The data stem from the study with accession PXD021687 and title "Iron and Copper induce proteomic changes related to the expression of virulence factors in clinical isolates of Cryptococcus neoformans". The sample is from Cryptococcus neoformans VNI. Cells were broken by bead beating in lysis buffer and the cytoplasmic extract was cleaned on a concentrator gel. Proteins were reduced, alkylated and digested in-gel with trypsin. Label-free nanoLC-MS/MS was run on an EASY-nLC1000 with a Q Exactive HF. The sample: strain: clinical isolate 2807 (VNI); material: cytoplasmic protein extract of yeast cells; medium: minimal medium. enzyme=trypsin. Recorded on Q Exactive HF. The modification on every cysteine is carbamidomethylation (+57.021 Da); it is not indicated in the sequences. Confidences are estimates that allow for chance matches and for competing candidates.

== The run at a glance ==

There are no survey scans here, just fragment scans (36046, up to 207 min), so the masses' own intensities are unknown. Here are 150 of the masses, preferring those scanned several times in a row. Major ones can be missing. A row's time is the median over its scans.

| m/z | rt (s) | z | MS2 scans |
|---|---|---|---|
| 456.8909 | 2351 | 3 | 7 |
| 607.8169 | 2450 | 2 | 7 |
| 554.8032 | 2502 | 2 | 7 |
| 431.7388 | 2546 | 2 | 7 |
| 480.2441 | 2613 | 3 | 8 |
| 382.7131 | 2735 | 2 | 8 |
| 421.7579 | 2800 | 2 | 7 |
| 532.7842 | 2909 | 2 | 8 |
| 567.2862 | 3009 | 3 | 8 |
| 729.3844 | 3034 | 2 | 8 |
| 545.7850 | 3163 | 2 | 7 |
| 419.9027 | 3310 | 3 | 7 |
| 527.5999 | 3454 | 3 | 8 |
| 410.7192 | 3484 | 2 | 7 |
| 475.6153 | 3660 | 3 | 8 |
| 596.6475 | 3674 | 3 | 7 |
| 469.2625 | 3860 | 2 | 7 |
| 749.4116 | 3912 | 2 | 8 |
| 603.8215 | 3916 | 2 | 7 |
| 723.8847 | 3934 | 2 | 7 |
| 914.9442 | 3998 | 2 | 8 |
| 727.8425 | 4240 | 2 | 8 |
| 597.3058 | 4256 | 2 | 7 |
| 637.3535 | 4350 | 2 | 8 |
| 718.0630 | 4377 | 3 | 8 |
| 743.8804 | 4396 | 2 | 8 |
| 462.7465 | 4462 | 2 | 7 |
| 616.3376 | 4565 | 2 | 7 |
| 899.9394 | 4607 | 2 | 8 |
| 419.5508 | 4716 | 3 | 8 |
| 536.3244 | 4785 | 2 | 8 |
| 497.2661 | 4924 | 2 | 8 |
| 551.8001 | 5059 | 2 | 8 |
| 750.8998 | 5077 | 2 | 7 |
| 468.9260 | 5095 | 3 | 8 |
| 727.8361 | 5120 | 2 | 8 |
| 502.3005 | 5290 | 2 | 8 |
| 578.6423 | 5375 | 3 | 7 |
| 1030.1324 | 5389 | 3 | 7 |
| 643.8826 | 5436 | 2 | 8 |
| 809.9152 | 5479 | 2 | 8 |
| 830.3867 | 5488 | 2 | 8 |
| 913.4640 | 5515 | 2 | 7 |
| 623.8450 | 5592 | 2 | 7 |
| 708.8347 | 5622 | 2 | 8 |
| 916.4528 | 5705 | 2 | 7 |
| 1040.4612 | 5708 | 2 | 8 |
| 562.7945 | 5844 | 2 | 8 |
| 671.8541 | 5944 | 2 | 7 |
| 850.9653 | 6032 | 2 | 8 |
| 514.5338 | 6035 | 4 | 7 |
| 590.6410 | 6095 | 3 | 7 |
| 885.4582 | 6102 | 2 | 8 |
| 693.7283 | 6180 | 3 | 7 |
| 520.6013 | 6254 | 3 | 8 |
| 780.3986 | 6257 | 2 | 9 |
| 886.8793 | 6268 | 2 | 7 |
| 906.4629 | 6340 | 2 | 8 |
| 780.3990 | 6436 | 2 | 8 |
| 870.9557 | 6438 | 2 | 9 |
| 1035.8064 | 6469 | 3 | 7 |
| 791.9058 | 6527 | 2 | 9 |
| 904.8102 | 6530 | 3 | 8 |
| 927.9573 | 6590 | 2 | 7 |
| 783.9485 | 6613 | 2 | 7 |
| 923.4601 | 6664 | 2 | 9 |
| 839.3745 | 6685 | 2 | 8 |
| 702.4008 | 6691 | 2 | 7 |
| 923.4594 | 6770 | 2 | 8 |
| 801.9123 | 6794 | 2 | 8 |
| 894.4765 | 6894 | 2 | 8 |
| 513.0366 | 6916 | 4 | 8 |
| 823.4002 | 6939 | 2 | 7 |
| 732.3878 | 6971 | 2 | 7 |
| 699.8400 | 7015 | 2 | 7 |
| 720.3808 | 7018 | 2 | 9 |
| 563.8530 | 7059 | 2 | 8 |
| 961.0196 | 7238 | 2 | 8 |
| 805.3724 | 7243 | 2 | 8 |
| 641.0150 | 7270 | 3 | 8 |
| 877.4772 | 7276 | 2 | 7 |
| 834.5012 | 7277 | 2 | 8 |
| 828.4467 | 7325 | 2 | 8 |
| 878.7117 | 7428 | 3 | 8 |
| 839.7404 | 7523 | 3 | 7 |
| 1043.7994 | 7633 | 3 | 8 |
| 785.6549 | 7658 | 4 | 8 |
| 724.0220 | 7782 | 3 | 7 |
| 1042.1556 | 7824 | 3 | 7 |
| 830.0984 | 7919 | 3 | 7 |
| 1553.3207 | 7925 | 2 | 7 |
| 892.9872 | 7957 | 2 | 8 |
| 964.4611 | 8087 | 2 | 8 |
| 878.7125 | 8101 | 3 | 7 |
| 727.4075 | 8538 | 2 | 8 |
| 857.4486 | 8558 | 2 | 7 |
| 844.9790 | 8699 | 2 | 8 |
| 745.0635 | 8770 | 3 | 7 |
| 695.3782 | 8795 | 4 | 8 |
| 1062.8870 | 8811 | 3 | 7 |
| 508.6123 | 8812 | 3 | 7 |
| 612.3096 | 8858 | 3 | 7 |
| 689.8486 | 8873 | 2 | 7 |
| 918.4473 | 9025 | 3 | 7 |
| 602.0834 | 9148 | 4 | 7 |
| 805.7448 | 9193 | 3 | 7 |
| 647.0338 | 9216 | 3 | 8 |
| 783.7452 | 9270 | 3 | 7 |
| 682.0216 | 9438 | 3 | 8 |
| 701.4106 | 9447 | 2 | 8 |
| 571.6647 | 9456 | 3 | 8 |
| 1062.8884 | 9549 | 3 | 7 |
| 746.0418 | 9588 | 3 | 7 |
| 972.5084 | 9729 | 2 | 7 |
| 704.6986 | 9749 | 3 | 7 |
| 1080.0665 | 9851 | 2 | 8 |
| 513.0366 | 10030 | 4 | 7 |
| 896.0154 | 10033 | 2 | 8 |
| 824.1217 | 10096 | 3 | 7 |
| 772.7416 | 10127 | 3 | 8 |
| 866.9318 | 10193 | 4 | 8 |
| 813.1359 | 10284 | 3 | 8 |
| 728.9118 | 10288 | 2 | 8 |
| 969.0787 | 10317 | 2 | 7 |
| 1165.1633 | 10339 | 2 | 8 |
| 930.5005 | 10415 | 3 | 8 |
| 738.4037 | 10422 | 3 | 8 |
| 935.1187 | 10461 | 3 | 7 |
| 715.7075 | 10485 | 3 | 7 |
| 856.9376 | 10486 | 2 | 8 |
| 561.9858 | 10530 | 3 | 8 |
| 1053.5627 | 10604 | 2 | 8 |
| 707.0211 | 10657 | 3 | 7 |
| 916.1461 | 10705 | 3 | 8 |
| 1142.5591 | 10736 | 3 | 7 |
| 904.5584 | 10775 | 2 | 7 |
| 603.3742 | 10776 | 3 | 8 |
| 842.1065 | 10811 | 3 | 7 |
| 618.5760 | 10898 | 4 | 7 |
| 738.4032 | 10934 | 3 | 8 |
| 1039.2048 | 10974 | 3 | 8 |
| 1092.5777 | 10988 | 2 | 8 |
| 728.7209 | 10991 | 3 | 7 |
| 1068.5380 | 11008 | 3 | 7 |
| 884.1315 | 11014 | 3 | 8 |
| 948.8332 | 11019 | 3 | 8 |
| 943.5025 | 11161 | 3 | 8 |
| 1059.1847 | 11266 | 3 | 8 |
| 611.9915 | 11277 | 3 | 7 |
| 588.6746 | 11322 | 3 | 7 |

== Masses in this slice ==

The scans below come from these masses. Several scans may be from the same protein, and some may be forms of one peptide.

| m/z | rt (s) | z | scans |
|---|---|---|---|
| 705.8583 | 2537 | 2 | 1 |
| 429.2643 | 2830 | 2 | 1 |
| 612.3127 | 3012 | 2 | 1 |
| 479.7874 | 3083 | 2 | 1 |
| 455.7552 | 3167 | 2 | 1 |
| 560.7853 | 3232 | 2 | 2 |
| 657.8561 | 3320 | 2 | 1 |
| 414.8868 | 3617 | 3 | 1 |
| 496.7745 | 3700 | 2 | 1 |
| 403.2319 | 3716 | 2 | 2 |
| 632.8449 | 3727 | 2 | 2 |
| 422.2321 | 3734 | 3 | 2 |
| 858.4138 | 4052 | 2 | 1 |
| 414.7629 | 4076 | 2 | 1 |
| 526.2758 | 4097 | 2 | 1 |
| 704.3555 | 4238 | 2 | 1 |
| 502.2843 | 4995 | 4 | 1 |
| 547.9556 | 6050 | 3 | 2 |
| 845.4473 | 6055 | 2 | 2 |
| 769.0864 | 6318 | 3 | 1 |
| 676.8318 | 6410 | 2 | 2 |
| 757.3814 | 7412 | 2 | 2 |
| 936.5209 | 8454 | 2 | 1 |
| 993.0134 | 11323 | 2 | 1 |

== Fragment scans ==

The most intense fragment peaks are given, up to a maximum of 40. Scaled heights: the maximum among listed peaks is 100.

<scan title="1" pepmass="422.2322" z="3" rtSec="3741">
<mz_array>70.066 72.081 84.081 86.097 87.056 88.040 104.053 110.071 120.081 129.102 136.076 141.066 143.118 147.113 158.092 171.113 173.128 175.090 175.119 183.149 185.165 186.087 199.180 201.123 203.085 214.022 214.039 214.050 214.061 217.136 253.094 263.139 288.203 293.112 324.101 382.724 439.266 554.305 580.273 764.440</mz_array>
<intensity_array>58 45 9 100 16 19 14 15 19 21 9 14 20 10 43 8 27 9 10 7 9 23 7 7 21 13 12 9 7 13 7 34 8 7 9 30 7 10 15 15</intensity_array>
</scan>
Marked peaks:
175.119: y1 +R
288.203: y2 +L
554.305: y4 +HE
764.440: y6 +PL
382.724: y6++
439.266: y7++ +L
186.087: b2 +NA
87.056: a1
158.092: a2
175.090: internal AM-CO
203.085: internal AM
70.066: P immonium
86.097: L/I immonium
104.053: M immonium
110.071: H immonium
Rank 1: NAAMLPLHELR
Assignment confidence: secure, 99%
Protein: Alpha-1,3-mannosyltransferase (CNAG_00721, J9VHJ1)

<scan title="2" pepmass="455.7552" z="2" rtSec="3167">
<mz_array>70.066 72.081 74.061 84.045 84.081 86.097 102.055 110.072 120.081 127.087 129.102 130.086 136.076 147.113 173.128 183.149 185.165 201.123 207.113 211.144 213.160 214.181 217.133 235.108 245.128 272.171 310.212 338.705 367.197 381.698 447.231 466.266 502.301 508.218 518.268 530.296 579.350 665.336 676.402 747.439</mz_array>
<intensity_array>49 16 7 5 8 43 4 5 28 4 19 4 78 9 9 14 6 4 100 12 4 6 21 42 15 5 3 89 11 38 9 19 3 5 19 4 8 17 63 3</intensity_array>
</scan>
Marked peaks:
147.113: y1 +K
367.197: y3 +GY
466.266: y4 +V
579.350: y5 +L
676.402: y6 +P
338.705: y6++
747.439: y7 +A
235.108: b2 +YA
129.102: y1-H2O
130.086: y1-NH3
207.113: a2
183.149: internal PL-CO
185.165: internal LV-CO
211.144: internal PL
213.160: internal LV
310.212: internal PLV
530.296: internal PLVGY
70.066: P immonium
72.081: V immonium
84.081: K-NH3 immonium
86.097: L/I immonium
136.076: Y immonium
Rank 1: YAPLVGYK
Assignment confidence: secure, 99%
Protein: Alpha-1,3-mannosyltransferase (CNAG_00721, J9VHJ1)

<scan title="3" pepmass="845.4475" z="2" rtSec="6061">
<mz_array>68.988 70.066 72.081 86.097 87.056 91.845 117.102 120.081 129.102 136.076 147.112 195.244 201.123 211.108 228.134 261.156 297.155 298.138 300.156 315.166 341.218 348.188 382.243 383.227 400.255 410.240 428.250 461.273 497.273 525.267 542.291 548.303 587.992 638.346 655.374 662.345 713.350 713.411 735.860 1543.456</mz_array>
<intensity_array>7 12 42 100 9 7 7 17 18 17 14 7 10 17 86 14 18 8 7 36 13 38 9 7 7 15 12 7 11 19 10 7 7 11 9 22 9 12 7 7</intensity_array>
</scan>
Marked peaks:
147.112: y1 +K
261.156: y2 +N
348.188: y3 +S
461.273: y4 +L
548.303: y5 +S
662.345: y6 +N
228.134: b2 +LN
315.166: b3 +S
428.250: b4 +L
542.291: b5 +N
655.374: b6 +L
129.102: y1-H2O
211.108: b2-NH3
297.155: b3-H2O
298.138: b3-NH3
410.240: b4-H2O
525.267: b5-NH3
638.346: b6-NH3
400.255: a4
201.123: internal SL
341.218: internal LNL
86.097: L/I immonium
87.056: N immonium
Rank 1: LNSLNLEMINSLSNK
Assignment confidence: secure, 99%
Protein: 3-hydroxyisobutyryl-CoA hydrolase (CNAG_00311, J9VLA1)

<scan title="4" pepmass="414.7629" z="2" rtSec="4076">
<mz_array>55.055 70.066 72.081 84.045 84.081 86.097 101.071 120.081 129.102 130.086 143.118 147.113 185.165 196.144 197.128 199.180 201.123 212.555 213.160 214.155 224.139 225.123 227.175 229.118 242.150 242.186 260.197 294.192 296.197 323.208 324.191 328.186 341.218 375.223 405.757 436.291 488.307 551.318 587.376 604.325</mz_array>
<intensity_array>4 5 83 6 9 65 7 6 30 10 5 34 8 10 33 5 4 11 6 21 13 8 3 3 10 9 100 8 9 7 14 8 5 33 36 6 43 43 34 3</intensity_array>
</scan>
Marked peaks:
147.113: y1 +K
260.197: y2 +L
375.223: y3 +D
488.307: y4 +L
587.376: y5 +V
294.192: y5++
242.150: b2 +QL
341.218: b3 +V
129.102: y1-H2O
130.086: y1-NH3
242.186: y2-H2O
224.139: b2-H2O
225.123: b2-NH3
323.208: b3-H2O
324.191: b3-NH3
436.291: b4-H2O
551.318: b5-H2O
101.071: a1
214.155: a2
405.757: prec-H2O++
185.165: internal LV-CO
201.123: internal LD-CO
213.160: internal LV
229.118: internal LD
328.186: internal VLD
72.081: V immonium
84.045: Q-NH3 immonium
84.081: K-NH3 immonium
86.097: L/I immonium
Rank 1: QLVLDLK
Assignment confidence: secure, 99%
Protein: 3-hydroxyisobutyryl-CoA hydrolase (CNAG_00311, J9VLA1)

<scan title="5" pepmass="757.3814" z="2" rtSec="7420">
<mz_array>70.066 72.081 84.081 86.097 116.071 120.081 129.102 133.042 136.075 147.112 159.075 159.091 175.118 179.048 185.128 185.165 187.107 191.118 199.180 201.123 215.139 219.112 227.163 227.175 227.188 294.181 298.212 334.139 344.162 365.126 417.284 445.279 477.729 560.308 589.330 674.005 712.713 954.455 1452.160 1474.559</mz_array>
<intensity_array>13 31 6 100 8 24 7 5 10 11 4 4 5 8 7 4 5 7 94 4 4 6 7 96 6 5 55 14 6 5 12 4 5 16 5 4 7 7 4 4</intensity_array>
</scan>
Marked peaks:
147.112: y1 +K
294.181: y2 +F
954.455: y8
477.729: y8++
227.175: b2 +LL
298.212: b3 +A
445.279: b4 +F
560.308: b5 +D
129.102: y1-H2O
199.180: a2
417.284: a4
159.075: internal GT
185.128: internal LA
191.118: internal AF-CO
219.112: internal AF
334.139: internal AFD
70.066: P immonium
84.081: K-NH3 immonium
86.097: L/I immonium
120.081: F immonium
Rank 1: LLAFDPFGTEEFK
Assignment confidence: secure, 99%
Protein: D-lactate dehydrogenase (CNAG_00832, J9VFV7)

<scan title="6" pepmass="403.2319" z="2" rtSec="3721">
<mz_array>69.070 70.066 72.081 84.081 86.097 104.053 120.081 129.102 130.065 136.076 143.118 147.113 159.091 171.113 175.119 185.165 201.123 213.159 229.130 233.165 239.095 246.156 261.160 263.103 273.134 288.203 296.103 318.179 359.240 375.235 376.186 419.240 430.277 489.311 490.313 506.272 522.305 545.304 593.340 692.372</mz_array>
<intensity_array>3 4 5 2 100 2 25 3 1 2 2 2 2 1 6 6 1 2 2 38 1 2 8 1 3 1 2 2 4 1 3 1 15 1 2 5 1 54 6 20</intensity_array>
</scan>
Marked peaks:
175.119: y1 +R
246.156: y2 +A
359.240: y3 +L
430.277: y4 +A
545.304: y5 +D
692.372: y6 +F
261.160: b2 +IF
376.186: b3 +D
229.130: y2-NH3
233.165: a2
263.103: internal FD
86.097: L/I immonium
120.081: F immonium
Rank 1: IFDALAR
Assignment confidence: secure, 99%
Protein: Alpha-1,3-mannosyltransferase (CNAG_00721, J9VHJ1)

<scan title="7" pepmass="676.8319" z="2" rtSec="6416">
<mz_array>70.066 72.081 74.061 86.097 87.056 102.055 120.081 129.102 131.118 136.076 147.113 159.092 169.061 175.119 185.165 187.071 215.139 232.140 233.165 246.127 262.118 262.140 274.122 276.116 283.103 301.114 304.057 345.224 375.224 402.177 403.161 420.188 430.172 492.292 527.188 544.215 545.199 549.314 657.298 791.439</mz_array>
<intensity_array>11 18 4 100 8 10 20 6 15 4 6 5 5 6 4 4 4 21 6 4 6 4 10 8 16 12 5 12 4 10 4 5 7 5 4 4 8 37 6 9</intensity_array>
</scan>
Marked peaks:
175.119: y1 +R
232.140: y2 +G
345.224: y3 +L
492.292: y4 +F
549.314: y5 +G
791.439: y7 +LE
187.071: b2 +EG
301.114: b3 +N
169.061: b2-H2O
283.103: b3-H2O
430.172: b4-H2O
544.215: b5-H2O
545.199: b5-NH3
657.298: b6-H2O
102.055: a1
262.118: internal NF
86.097: L/I immonium
87.056: N immonium
120.081: F immonium
Rank 1: EGNFNLEGFLGR
Assignment confidence: secure, 99%
Protein: D-lactate dehydrogenase (CNAG_00832, J9VFV7)

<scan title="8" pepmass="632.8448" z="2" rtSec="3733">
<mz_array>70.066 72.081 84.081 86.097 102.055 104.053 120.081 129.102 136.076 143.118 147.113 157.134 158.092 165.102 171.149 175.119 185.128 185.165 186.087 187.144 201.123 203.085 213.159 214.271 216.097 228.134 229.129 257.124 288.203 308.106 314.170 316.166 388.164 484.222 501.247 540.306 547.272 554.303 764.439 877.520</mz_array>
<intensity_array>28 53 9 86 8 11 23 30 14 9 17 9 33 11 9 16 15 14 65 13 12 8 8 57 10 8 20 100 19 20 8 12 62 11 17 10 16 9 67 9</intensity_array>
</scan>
Same neutral mass as scan 1, in a different charge state and at about the same time. Shared peaks include scan 1's b2, y1, y2, y4 and y6.
Marked peaks:
175.119: y1 +R
288.203: y2 +L
554.303: y4 +HE
764.439: y6 +PL
877.520: y7 +L
540.306: y9++ +AM
186.087: b2 +NA
257.124: b3 +A
388.164: b4 +M
501.247: b5 +L
484.222: b5-NH3
158.092: a2
229.129: a3
203.085: internal AM
316.166: internal AML
70.066: P immonium
86.097: L/I immonium
102.055: E immonium
104.053: M immonium
Rank 1: NAAMLPLHELR
Assignment confidence: secure, 99%
Protein: Alpha-1,3-mannosyltransferase (CNAG_00721, J9VHJ1)

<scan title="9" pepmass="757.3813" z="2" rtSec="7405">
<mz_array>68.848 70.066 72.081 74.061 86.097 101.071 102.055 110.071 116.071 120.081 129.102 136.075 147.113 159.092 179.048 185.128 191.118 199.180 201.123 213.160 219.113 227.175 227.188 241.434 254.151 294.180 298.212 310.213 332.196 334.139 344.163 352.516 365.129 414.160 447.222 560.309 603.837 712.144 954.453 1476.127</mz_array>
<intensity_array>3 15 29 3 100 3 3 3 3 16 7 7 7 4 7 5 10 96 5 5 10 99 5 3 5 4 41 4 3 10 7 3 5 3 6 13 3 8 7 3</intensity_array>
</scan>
The same precursor as scan 5 and at about the same time. Shared peaks include scan 5's b2, b3, b5, y1, y2 and y8.
Marked peaks:
147.113: y1 +K
294.180: y2 +F
954.453: y8
227.175: b2 +LL
298.212: b3 +A
560.309: b5 +FD
129.102: y1-H2O
199.180: a2
185.128: internal LA
191.118: internal AF-CO
219.113: internal AF
332.196: internal LAF
334.139: internal AFD
447.222: internal LAFD
70.066: P immonium
74.061: T immonium
86.097: L/I immonium
102.055: E immonium
120.081: F immonium
Rank 1: LLAFDPFGTEEFK
Assignment confidence: probable, 90%
Protein: D-lactate dehydrogenase (CNAG_00832, J9VFV7)

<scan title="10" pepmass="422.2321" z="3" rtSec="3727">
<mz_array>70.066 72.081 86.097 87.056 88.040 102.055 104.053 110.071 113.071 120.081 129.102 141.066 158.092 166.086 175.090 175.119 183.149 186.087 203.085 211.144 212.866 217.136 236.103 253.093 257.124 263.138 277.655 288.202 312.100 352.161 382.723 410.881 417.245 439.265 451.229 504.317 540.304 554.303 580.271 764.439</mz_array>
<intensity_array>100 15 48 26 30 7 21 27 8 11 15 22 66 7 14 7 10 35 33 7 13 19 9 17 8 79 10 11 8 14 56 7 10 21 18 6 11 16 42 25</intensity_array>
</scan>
Same precursor as scan 1 and at about the same time. The peaks in common include scan 1's b2, y1, y2, y4, y6, y6++ and y7++.
Marked peaks:
175.119: y1 +R
288.202: y2 +L
417.245: y3 +E
554.303: y4 +H
277.655: y4++
764.439: y6 +PL
382.723: y6++
439.265: y7++ +L
540.304: y9++ +AM
186.087: b2 +NA
257.124: b3 +A
87.056: a1
158.092: a2
175.090: internal AM-CO
183.149: internal LP-CO
203.085: internal AM
211.144: internal LP
70.066: P immonium
86.097: L/I immonium
102.055: E immonium
104.053: M immonium
110.071: H immonium
Rank 1: NAAMLPLHELR
Assignment confidence: secure, 99%
Protein: Alpha-1,3-mannosyltransferase (CNAG_00721, J9VHJ1)

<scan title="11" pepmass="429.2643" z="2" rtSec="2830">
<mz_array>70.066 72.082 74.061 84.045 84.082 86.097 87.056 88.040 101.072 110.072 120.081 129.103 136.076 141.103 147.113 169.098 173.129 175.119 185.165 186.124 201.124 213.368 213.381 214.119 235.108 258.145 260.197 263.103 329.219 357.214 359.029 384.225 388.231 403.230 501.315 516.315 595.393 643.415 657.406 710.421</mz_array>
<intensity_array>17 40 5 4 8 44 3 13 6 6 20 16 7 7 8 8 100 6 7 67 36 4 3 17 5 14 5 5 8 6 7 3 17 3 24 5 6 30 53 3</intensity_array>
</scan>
Marked peaks:
175.119: y1 +R
388.231: y4 +GVG
501.315: y5 +I
657.406: y7 +GV
201.124: b2 +TV
258.145: b3 +G
357.214: b4 +V
74.061: a1
173.129: a2
329.219: a4
214.119: internal GVG
72.082: V immonium
86.097: L/I immonium
Rank 1: TVGVIGVGR
Assignment confidence: secure, 99%
Protein: D-lactate dehydrogenase (CNAG_00832, J9VFV7)

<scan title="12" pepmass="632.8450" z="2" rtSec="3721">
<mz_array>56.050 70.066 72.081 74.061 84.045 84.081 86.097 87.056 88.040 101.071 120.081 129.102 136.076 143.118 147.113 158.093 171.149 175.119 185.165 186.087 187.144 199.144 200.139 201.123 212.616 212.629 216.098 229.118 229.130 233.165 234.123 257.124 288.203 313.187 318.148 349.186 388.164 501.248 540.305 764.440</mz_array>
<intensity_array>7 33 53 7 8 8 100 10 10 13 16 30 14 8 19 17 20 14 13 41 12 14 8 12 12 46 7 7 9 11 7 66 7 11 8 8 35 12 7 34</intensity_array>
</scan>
The same precursor as scan 8 and at about the same time. Recurring here: that scan's b2, b3, b4, b5, y1, y2, y6 and y9++.
Marked peaks:
175.119: y1 +R
288.203: y2 +L
764.440: y6
540.305: y9++ +AML
186.087: b2 +NA
257.124: b3 +A
388.164: b4 +M
501.248: b5 +L
87.056: a1
158.093: a2
229.130: a3
70.066: P immonium
84.045: E-H2O immonium
86.097: L/I immonium
Rank 1: NAAMLPLHELR
Assignment confidence: secure, 99%
Protein: Alpha-1,3-mannosyltransferase (CNAG_00721, J9VHJ1)

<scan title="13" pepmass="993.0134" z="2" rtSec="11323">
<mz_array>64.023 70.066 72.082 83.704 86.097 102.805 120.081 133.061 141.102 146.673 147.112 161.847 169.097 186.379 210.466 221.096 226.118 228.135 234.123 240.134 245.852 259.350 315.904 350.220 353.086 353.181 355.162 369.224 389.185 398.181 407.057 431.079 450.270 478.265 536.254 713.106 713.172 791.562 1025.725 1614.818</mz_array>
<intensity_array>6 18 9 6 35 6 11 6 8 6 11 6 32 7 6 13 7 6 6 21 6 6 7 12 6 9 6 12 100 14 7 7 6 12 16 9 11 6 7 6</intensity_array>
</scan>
Marked peaks: none made
Rank 1: unknown

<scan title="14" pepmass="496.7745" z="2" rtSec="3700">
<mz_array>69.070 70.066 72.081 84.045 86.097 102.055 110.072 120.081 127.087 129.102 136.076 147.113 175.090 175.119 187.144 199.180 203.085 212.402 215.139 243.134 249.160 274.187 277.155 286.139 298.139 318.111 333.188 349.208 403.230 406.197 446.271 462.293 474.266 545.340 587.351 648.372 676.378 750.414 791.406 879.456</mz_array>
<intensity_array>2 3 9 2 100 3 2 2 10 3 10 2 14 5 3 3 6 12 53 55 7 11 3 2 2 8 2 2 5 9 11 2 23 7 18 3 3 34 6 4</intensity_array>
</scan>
Marked peaks:
175.119: y1 +R
274.187: y2 +V
403.230: y3 +E
474.266: y4 +A
587.351: y5 +L
750.414: y6 +Y
879.456: y7 +E
243.134: b2 +IE
406.197: b3 +Y
215.139: a2
249.160: internal YL-CO
277.155: internal YL
72.081: V immonium
84.045: E-H2O immonium
86.097: L/I immonium
102.055: E immonium
136.076: Y immonium
Rank 1: IEYLAEVR
Assignment confidence: secure, 99%
Protein: Alpha-1,3-mannosyltransferase (CNAG_00721, J9VHJ1)
Likely co-fragmented peptide: AMDMVLTGR [z=2] - b2 203.085, b3 318.111, y3 333.188, y4 446.271, y5 545.340, y6 676.378, y7 791.406

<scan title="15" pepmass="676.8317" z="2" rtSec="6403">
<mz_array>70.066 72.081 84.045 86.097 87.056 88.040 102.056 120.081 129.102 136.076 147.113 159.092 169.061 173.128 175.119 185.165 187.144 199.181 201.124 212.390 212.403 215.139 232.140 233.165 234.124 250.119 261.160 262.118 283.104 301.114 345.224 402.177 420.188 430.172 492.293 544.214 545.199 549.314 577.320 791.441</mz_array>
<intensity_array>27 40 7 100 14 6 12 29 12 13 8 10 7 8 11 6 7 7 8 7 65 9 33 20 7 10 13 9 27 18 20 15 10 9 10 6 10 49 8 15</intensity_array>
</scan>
Same precursor as scan 7 and at about the same time. Recurring here: scan 7's b3, y1, y2, y3, y4, y5 and y7.
Marked peaks:
175.119: y1 +R
232.140: y2 +G
345.224: y3 +L
492.293: y4 +F
549.314: y5 +G
791.441: y7 +LE
301.114: b3 +EGN
169.061: b2-H2O
283.104: b3-H2O
430.172: b4-H2O
544.214: b5-H2O
545.199: b5-NH3
102.056: a1
233.165: internal FL-CO
234.124: internal NF-CO
261.160: internal FL
262.118: internal NF
84.045: E-H2O immonium
86.097: L/I immonium
87.056: N immonium
120.081: F immonium
Rank 1: EGNFNLEGFLGR
Assignment confidence: secure, 99%
Protein: D-lactate dehydrogenase (CNAG_00832, J9VFV7)

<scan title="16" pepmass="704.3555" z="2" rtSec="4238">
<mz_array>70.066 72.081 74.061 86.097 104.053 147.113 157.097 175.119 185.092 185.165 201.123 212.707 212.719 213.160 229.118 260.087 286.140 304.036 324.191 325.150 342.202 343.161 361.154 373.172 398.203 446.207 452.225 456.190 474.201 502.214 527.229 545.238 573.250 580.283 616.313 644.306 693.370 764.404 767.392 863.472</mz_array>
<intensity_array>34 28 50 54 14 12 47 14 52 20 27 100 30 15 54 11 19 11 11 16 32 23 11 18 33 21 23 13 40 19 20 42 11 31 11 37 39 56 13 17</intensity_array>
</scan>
Marked peaks:
175.119: y1 +R
452.225: y3 +NY
580.283: y4 +Q
693.370: y5 +L
764.404: y6 +A
863.472: y7 +V
185.092: b2 +SP
286.140: b3 +T
343.161: b4 +G
474.201: b5 +M
545.238: b6 +A
644.306: b7 +V
325.150: b4-H2O
456.190: b5-H2O
527.229: b6-H2O
157.097: a2
446.207: a5
616.313: a7
361.154: internal TGMA
70.066: P immonium
72.081: V immonium
74.061: T immonium
86.097: L/I immonium
104.053: M immonium
Rank 1: SPTGMAVALQNYR
Assignment confidence: secure, 99%
Protein: 3-hydroxyisobutyryl-CoA hydrolase (CNAG_00311, J9VLA1)

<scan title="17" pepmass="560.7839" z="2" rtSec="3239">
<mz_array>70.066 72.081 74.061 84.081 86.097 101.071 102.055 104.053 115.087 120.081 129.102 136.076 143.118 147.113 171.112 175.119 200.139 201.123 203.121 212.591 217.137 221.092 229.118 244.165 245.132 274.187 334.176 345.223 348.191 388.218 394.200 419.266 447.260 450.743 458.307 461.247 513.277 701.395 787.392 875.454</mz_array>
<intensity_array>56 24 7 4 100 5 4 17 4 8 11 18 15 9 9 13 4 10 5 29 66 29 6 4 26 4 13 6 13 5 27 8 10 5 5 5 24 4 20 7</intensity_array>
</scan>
Marked peaks:
175.119: y1 +R
274.187: y2 +V
345.223: y3 +A
787.392: y7
394.200: y7++
450.743: y8++ +L
221.092: b2 +YG
334.176: b3 +L
143.118: internal GL-CO
171.112: internal GL
70.066: P immonium
72.081: V immonium
86.097: L/I immonium
102.055: E immonium
136.076: Y immonium
Rank 1: YGLPSEEAVR
Assignment confidence: secure, 99%
Protein: 3-hydroxyisobutyryl-CoA hydrolase (CNAG_00311, J9VLA1)

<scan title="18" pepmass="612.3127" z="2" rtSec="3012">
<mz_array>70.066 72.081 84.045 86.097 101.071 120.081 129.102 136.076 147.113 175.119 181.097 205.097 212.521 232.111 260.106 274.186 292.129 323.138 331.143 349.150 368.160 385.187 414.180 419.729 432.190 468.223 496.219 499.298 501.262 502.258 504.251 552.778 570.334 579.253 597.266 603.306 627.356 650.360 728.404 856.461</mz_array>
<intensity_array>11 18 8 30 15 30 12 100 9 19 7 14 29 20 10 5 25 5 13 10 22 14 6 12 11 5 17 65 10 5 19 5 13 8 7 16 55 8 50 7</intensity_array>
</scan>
Marked peaks:
175.119: y1 +R
274.186: y2 +V
499.298: y4 +PQ
570.334: y5 +A
627.356: y6 +G
728.404: y7 +T
856.461: y8 +Q
205.097: b2 +FG
368.160: b3 +Y
496.219: b4 +Q
597.266: b5 +T
419.729: y8-H2O++
501.262: y9-H2O++
579.253: b5-H2O
468.223: a4
603.306: prec-H2O++
292.129: internal YQ
349.150: internal GYQ
70.066: P immonium
72.081: V immonium
84.045: Q-NH3 immonium
101.071: Q immonium
120.081: F immonium
136.076: Y immonium
Rank 1: FGYQTGAPQVR
Assignment confidence: secure, 99%
Protein: Dihydrodipicolinate synthase (CNAG_04835, J9W055)

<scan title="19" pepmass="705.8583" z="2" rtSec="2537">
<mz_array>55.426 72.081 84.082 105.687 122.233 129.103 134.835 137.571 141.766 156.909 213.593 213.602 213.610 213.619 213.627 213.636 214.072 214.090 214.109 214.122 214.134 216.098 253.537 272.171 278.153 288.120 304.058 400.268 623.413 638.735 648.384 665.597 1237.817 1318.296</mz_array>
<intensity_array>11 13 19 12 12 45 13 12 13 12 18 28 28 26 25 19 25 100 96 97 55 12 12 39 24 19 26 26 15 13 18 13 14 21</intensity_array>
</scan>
Marked peaks:
272.171: y2 +PR
400.268: y3 +K
648.384: y5 +TF
288.120: b3 +TGE
84.082: K-NH3 immonium
Rank 1: TGETCTLTFKPR
Assignment confidence: favoured, 70%
Protein: Oxysterol-binding protein (CNAG_04151, J9VU20), if the peptide is right

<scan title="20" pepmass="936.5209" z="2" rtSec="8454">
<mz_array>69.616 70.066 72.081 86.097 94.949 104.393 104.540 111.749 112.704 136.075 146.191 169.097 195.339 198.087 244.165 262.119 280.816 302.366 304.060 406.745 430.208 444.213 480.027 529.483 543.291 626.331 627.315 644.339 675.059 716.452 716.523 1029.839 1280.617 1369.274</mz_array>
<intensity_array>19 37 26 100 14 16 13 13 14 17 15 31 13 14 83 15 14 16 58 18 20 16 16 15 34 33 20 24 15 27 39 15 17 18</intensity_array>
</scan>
Marked peaks:
244.165: y2 +PK
169.097: b2 +AP
430.208: b4 +FN
543.291: b5 +L
644.339: b6 +T
626.331: b6-H2O
627.315: b6-NH3
262.119: internal FN
70.066: P immonium
86.097: L/I immonium
Rank 1: APFNLTPFAITLNDIPK
Assignment confidence: probable, 90%
Protein: Oxysterol-binding protein (CNAG_04151, J9VU20)

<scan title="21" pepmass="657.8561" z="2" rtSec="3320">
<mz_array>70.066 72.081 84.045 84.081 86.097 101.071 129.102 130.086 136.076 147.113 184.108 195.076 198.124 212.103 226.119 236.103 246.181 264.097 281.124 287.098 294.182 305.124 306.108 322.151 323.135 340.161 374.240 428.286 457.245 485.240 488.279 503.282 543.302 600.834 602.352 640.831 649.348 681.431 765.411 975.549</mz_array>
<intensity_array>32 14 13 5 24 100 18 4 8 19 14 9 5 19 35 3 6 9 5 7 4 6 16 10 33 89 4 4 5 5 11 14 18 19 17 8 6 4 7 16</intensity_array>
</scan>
Marked peaks:
147.113: y1 +K
246.181: y2 +V
374.240: y3 +Q
503.282: y4 +E
602.352: y5 +V
765.411: y6 +Y
975.549: y8 +PL
488.279: y8++
600.834: y10++ +PQ
212.103: b2 +NP
340.161: b3 +Q
129.102: y1-H2O
130.086: y1-NH3
543.302: y9-H2O++
195.076: b2-NH3
322.151: b3-H2O
323.135: b3-NH3
184.108: a2
649.348: prec-NH3++
198.124: internal PQ-CO
226.119: internal PQ
70.066: P immonium
72.081: V immonium
84.045: E-H2O immonium
84.081: K-NH3 immonium
86.097: L/I immonium
101.071: Q immonium
136.076: Y immonium
Rank 1: NPQPLYVEQVK
Assignment confidence: secure, 99%
Protein: Alpha-1,3-mannosyltransferase (CNAG_00721, J9VHJ1)

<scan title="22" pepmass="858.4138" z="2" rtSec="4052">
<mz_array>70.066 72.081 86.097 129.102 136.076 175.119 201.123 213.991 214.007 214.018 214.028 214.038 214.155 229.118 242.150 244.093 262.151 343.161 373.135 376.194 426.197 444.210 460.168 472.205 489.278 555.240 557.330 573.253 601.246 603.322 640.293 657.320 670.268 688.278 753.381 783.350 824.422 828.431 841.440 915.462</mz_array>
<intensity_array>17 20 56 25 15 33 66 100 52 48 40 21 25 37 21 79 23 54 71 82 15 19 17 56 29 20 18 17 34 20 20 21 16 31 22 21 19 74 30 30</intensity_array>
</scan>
Marked peaks:
175.119: y1 +R
262.151: y2 +S
376.194: y3 +N
489.278: y4 +I
603.322: y5 +N
828.431: y7 +PQ
915.462: y8 +S
229.118: b2 +DI
343.161: b3 +N
472.205: b4 +E
601.246: b5 +E
688.278: b6 +S
670.268: b6-H2O
783.350: b7-H2O
201.123: a2
444.210: a4
573.253: a5
244.093: internal NE
373.135: internal NEE
460.168: internal NEES
70.066: P immonium
86.097: L/I immonium
Rank 1: DINEESLSPQNINSR
Assignment confidence: secure, 99%
Protein: 3-hydroxyisobutyryl-CoA hydrolase (CNAG_00311, J9VLA1)

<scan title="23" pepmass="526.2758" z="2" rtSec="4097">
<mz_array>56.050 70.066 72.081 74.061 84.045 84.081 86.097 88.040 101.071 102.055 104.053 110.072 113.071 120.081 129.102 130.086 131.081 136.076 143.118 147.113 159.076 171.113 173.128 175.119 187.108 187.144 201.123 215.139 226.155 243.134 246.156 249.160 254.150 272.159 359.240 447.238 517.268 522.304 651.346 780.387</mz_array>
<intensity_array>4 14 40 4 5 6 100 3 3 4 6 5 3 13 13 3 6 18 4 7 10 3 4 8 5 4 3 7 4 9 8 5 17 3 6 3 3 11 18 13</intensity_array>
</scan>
Marked peaks:
175.119: y1 +R
246.156: y2 +A
359.240: y3 +L
522.304: y4 +Y
651.346: y5 +E
780.387: y6 +E
447.238: y7++ +I
159.076: b2 +GT
272.159: b3 +I
254.150: b3-H2O
131.081: a2
517.268: prec-H2O++
187.144: internal TI-CO
215.139: internal TI
243.134: internal IE
74.061: T immonium
84.045: E-H2O immonium
86.097: L/I immonium
102.055: E immonium
136.076: Y immonium
Rank 1: GTIEEYLAR
Assignment confidence: secure, 99%
Protein: Oxysterol-binding protein (CNAG_04151, J9VU20)

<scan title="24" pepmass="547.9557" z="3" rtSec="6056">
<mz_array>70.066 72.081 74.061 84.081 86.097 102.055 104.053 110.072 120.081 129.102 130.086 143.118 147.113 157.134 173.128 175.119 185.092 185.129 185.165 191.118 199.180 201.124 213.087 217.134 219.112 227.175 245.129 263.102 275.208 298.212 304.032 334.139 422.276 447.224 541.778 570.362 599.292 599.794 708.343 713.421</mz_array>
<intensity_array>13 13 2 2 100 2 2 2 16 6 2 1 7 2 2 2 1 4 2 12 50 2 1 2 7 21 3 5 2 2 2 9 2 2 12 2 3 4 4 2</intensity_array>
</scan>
Compared with scan 5, this peptide measures about 128.10 Da heavier. Shared peaks include scan 5's b2, b3 and y1. Moved by the same mass, divided by the ion's charge: that scan's y2 to 422.276 (y3 here), y8++ to 541.778 (y9++ here).
Marked peaks:
147.113: y1 +K
74.061: y1++
275.208: y2 +K
422.276: y3 +F
541.778: y9++
599.292: y10++ +D
708.343: y12++ +AF
227.175: b2 +LL
298.212: b3 +A
129.102: y1-H2O
130.086: y1-NH3
199.180: a2
157.134: internal LA-CO
185.092: internal DP-CO
185.129: internal LA
191.118: internal AF-CO
213.087: internal DP
217.134: internal PF-CO
219.112: internal AF
245.129: internal PF
263.102: internal FD
334.139: internal AFD
447.224: internal LAFD
70.066: P immonium
84.081: K-NH3 immonium
86.097: L/I immonium
102.055: E immonium
120.081: F immonium
599.794: y10++ M+1
Rank 1: LLAFDPFGTEEFKK
Assignment confidence: secure, 99%
Protein: D-lactate dehydrogenase (CNAG_00832, J9VFV7)

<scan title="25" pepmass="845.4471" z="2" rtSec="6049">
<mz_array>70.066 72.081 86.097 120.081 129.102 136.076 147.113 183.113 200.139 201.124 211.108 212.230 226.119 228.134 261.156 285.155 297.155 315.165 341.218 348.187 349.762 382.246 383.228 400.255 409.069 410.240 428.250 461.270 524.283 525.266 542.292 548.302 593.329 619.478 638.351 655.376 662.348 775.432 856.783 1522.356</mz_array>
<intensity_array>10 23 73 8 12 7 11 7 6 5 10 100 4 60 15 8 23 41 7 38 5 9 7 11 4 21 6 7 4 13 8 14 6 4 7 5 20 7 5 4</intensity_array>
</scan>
Same precursor as scan 3 and at about the same time. Shared peaks include scan 3's b5, b6, y1, y2, y3, y4, y5 and y6.
Marked peaks:
147.113: y1 +K
261.156: y2 +N
348.187: y3 +S
461.270: y4 +L
548.302: y5 +S
662.348: y6 +N
775.432: y7 +I
228.134: b2 +LN
315.165: b3 +S
428.250: b4 +L
542.292: b5 +N
655.376: b6 +L
129.102: y1-H2O
211.108: b2-NH3
297.155: b3-H2O
410.240: b4-H2O
524.283: b5-H2O
525.266: b5-NH3
638.351: b6-NH3
200.139: a2
400.255: a4
183.113: internal SL-H2O
201.124: internal SL
341.218: internal LNL
86.097: L/I immonium
Rank 1: LNSLNLEMINSLSNK
Assignment confidence: secure, 99%
Protein: 3-hydroxyisobutyryl-CoA hydrolase (CNAG_00311, J9VLA1)

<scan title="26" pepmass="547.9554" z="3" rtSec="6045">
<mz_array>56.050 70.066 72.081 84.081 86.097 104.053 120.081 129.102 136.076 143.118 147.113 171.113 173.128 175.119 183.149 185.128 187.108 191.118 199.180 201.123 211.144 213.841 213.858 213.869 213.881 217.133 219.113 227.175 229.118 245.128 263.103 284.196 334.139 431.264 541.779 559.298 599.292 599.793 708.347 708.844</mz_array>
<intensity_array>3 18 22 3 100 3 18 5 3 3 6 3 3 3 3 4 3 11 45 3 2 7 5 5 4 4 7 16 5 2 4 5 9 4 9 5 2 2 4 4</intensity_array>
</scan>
The same precursor as scan 24 and at about the same time. Recurring here: scan 24's b2, y1, y9++, y10++ and y12++.
Marked peaks:
147.113: y1 +K
541.779: y9++
599.292: y10++ +D
708.347: y12++ +AF
227.175: b2 +LL
129.102: y1-H2O
199.180: a2
185.128: internal LA
191.118: internal AF-CO
217.133: internal PF-CO
219.113: internal AF
245.128: internal PF
263.103: internal FD
334.139: internal AFD
70.066: P immonium
84.081: K-NH3 immonium
86.097: L/I immonium
120.081: F immonium
599.793: y10++ M+1
708.844: y12++ M+1
Rank 1: LLAFDPFGTEEFKK
Assignment confidence: probable, 90%
Protein: D-lactate dehydrogenase (CNAG_00832, J9VFV7)

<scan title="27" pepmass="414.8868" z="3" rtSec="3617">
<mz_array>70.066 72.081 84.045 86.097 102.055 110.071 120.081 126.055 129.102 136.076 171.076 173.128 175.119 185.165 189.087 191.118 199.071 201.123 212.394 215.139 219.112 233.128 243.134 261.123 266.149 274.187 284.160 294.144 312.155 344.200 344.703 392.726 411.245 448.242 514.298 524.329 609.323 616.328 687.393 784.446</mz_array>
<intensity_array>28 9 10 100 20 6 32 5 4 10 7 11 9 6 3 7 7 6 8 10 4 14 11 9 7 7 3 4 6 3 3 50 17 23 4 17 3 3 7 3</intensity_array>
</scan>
Marked peaks:
175.119: y1 +R
274.187: y2 +V
411.245: y3 +H
524.329: y4 +L
687.393: y5 +Y
344.200: y5++
784.446: y6 +P
392.726: y6++
448.242: y7-H2O++
199.071: b2-H2O
312.155: b3-H2O
102.055: a1
189.087: a2
173.128: internal SL-CO
201.123: internal SL
215.139: internal LE-CO
233.128: internal PY-CO
243.134: internal LE
261.123: internal PY
70.066: P immonium
72.081: V immonium
84.045: E-H2O immonium
86.097: L/I immonium
110.071: H immonium
136.076: Y immonium
Rank 1: ESLEPYLHVR
Assignment confidence: secure, 99%
Protein: Oxysterol-binding protein (CNAG_04151, J9VU20)

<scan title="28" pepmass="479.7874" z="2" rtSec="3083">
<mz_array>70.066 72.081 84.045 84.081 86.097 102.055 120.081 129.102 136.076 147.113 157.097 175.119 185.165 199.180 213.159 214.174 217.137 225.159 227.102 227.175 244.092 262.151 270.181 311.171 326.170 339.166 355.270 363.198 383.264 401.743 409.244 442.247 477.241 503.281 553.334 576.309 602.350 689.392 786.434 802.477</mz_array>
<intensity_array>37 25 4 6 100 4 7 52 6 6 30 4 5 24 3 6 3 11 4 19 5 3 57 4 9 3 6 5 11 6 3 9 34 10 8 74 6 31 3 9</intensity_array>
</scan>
Marked peaks:
175.119: y1 +R
262.151: y2 +S
363.198: y3 +T
477.241: y4 +N
576.309: y5 +V
689.392: y6 +L
802.477: y7 +L
401.743: y7++
157.097: b2 +GV
270.181: b3 +L
383.264: b4 +L
129.102: a2
355.270: a4
185.165: internal VL-CO
199.180: internal LL-CO
213.159: internal VL
227.175: internal LL
72.081: V immonium
86.097: L/I immonium
Rank 1: GVLLVNTSR
Assignment confidence: secure, 99%
Protein: D-lactate dehydrogenase (CNAG_00832, J9VFV7)

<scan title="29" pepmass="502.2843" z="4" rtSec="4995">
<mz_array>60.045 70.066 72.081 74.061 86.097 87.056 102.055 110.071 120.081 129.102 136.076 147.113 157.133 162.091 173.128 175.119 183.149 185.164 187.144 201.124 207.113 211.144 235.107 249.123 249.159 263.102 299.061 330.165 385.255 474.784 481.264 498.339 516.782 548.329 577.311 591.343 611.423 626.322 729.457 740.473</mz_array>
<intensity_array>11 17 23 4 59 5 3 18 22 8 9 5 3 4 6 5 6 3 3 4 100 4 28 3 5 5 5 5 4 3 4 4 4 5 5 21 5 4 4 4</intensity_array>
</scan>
Marked peaks:
175.119: y1 +R
385.255: y3 +IP
498.339: y4 +I
611.423: y5 +L
740.473: y6 +E
474.784: y8++ +HA
548.329: y15+++
591.343: y16+++ +E
235.107: b2 +SF
60.045: a1
207.113: a2
183.149: internal IP-CO
211.144: internal IP
70.066: P immonium
72.081: V immonium
74.061: T immonium
86.097: L/I immonium
102.055: E immonium
110.071: H immonium
120.081: F immonium
Rank 1: SFEIRPTGVAHAELIIPR
Assignment confidence: probable, 90%
Protein: Oxysterol-binding protein (CNAG_04151, J9VU20)

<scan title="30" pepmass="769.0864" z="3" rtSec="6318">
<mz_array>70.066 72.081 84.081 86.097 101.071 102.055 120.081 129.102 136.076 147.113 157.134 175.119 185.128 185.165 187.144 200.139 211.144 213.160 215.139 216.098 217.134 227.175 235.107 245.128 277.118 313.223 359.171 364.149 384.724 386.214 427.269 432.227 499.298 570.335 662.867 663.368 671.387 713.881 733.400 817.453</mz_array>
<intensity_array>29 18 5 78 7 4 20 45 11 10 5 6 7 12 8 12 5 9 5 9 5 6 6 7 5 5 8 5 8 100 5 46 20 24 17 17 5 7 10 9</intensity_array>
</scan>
Marked peaks:
175.119: y1 +R
386.214: y3 +PN
499.298: y4 +I
570.335: y5 +A
733.400: y6 +Y
185.128: b2 +IA
313.223: b3 +K
671.387: b6 +PFN
384.724: b7++ +P
157.134: a2
200.139: internal AK
211.144: internal PL
216.098: internal SQ
217.134: internal PF-CO
227.175: internal LL
235.107: internal SF
245.128: internal PF
277.118: internal FE
359.171: internal PFN
364.149: internal SFE
70.066: P immonium
84.081: K-NH3 immonium
86.097: L/I immonium
101.071: Q immonium
102.055: E immonium
120.081: F immonium
136.076: Y immonium
Rank 1: IAKPFNPLLSQSFEYAIPNR
Assignment confidence: probable, 90%
Protein: Oxysterol-binding protein (CNAG_04151, J9VU20)

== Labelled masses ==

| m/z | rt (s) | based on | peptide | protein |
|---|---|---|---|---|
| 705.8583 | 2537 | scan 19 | TGETCTLTFKPR (uncertain) | Oxysterol-binding protein (J9VU20), if the peptide is right |
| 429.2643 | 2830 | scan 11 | TVGVIGVGR | D-lactate dehydrogenase (J9VFV7) |
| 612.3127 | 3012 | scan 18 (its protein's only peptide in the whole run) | FGYQTGAPQVR | Dihydrodipicolinate synthase (J9W055) (rests on one peptide) |
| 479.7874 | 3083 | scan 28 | GVLLVNTSR | D-lactate dehydrogenase (J9VFV7) |
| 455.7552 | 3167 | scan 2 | YAPLVGYK | Alpha-1,3-mannosyltransferase (J9VHJ1) |
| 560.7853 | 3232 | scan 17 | YGLPSEEAVR | 3-hydroxyisobutyryl-CoA hydrolase (J9VLA1) |
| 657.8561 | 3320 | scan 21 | NPQPLYVEQVK | Alpha-1,3-mannosyltransferase (J9VHJ1) |
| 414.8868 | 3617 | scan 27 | ESLEPYLHVR | Oxysterol-binding protein (J9VU20) |
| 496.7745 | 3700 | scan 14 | IEYLAEVR | Alpha-1,3-mannosyltransferase (J9VHJ1) |
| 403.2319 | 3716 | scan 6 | IFDALAR | Alpha-1,3-mannosyltransferase (J9VHJ1) |
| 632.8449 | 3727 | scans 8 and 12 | NAAMLPLHELR | Alpha-1,3-mannosyltransferase (J9VHJ1) |
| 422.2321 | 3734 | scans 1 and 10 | NAAMLPLHELR | Alpha-1,3-mannosyltransferase (J9VHJ1) |
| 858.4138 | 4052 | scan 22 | DINEESLSPQNINSR | 3-hydroxyisobutyryl-CoA hydrolase (J9VLA1) |
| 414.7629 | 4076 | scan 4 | QLVLDLK | 3-hydroxyisobutyryl-CoA hydrolase (J9VLA1) |
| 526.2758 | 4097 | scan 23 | GTIEEYLAR | Oxysterol-binding protein (J9VU20) |
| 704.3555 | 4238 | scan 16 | SPTGMAVALQNYR | 3-hydroxyisobutyryl-CoA hydrolase (J9VLA1) |
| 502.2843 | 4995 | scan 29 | SFEIRPTGVAHAELIIPR | Oxysterol-binding protein (J9VU20) |
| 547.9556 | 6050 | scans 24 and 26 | LLAFDPFGTEEFKK | D-lactate dehydrogenase (J9VFV7) |
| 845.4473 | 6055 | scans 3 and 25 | LNSLNLEMINSLSNK | 3-hydroxyisobutyryl-CoA hydrolase (J9VLA1) |
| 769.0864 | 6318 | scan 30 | IAKPFNPLLSQSFEYAIPNR | Oxysterol-binding protein (J9VU20) |
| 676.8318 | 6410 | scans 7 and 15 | EGNFNLEGFLGR | D-lactate dehydrogenase (J9VFV7) |
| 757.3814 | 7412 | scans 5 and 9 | LLAFDPFGTEEFK | D-lactate dehydrogenase (J9VFV7) |
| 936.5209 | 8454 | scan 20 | APFNLTPFAITLNDIPK | Oxysterol-binding protein (J9VU20) |
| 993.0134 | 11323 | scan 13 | not assigned | - |

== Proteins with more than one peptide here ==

- Scans 1, 2, 6, 8, 10, 12, 14 and 21: 5 peptides of Alpha-1,3-mannosyltransferase (CNAG_00721, J9VHJ1). These scans cover residues 96-106, 109-116, 213-219 and 241-259 of its 525 residues.
- Scans 3, 4, 16, 17, 22 and 25: 5 peptides of 3-hydroxyisobutyryl-CoA hydrolase (CNAG_00311, J9VLA1). These scans cover residues 62-76, 106-112, 325-337, 391-405 and 444-453 of its 516 residues.
- Scans 5, 7, 9, 11, 15, 24, 26 and 28: 5 peptides of D-lactate dehydrogenase (CNAG_00832, J9VFV7). These scans cover residues 132-143, 149-157, 173-186 and 228-236 of its 348 residues.
- Scans 20, 23, 27, 29 and 30: 5 peptides of Oxysterol-binding protein (CNAG_04151, J9VU20). These scans cover residues 786-804, 891-910, 950-967 and 1105-1121 of its 1228 residues. Scan 19 may belong here too.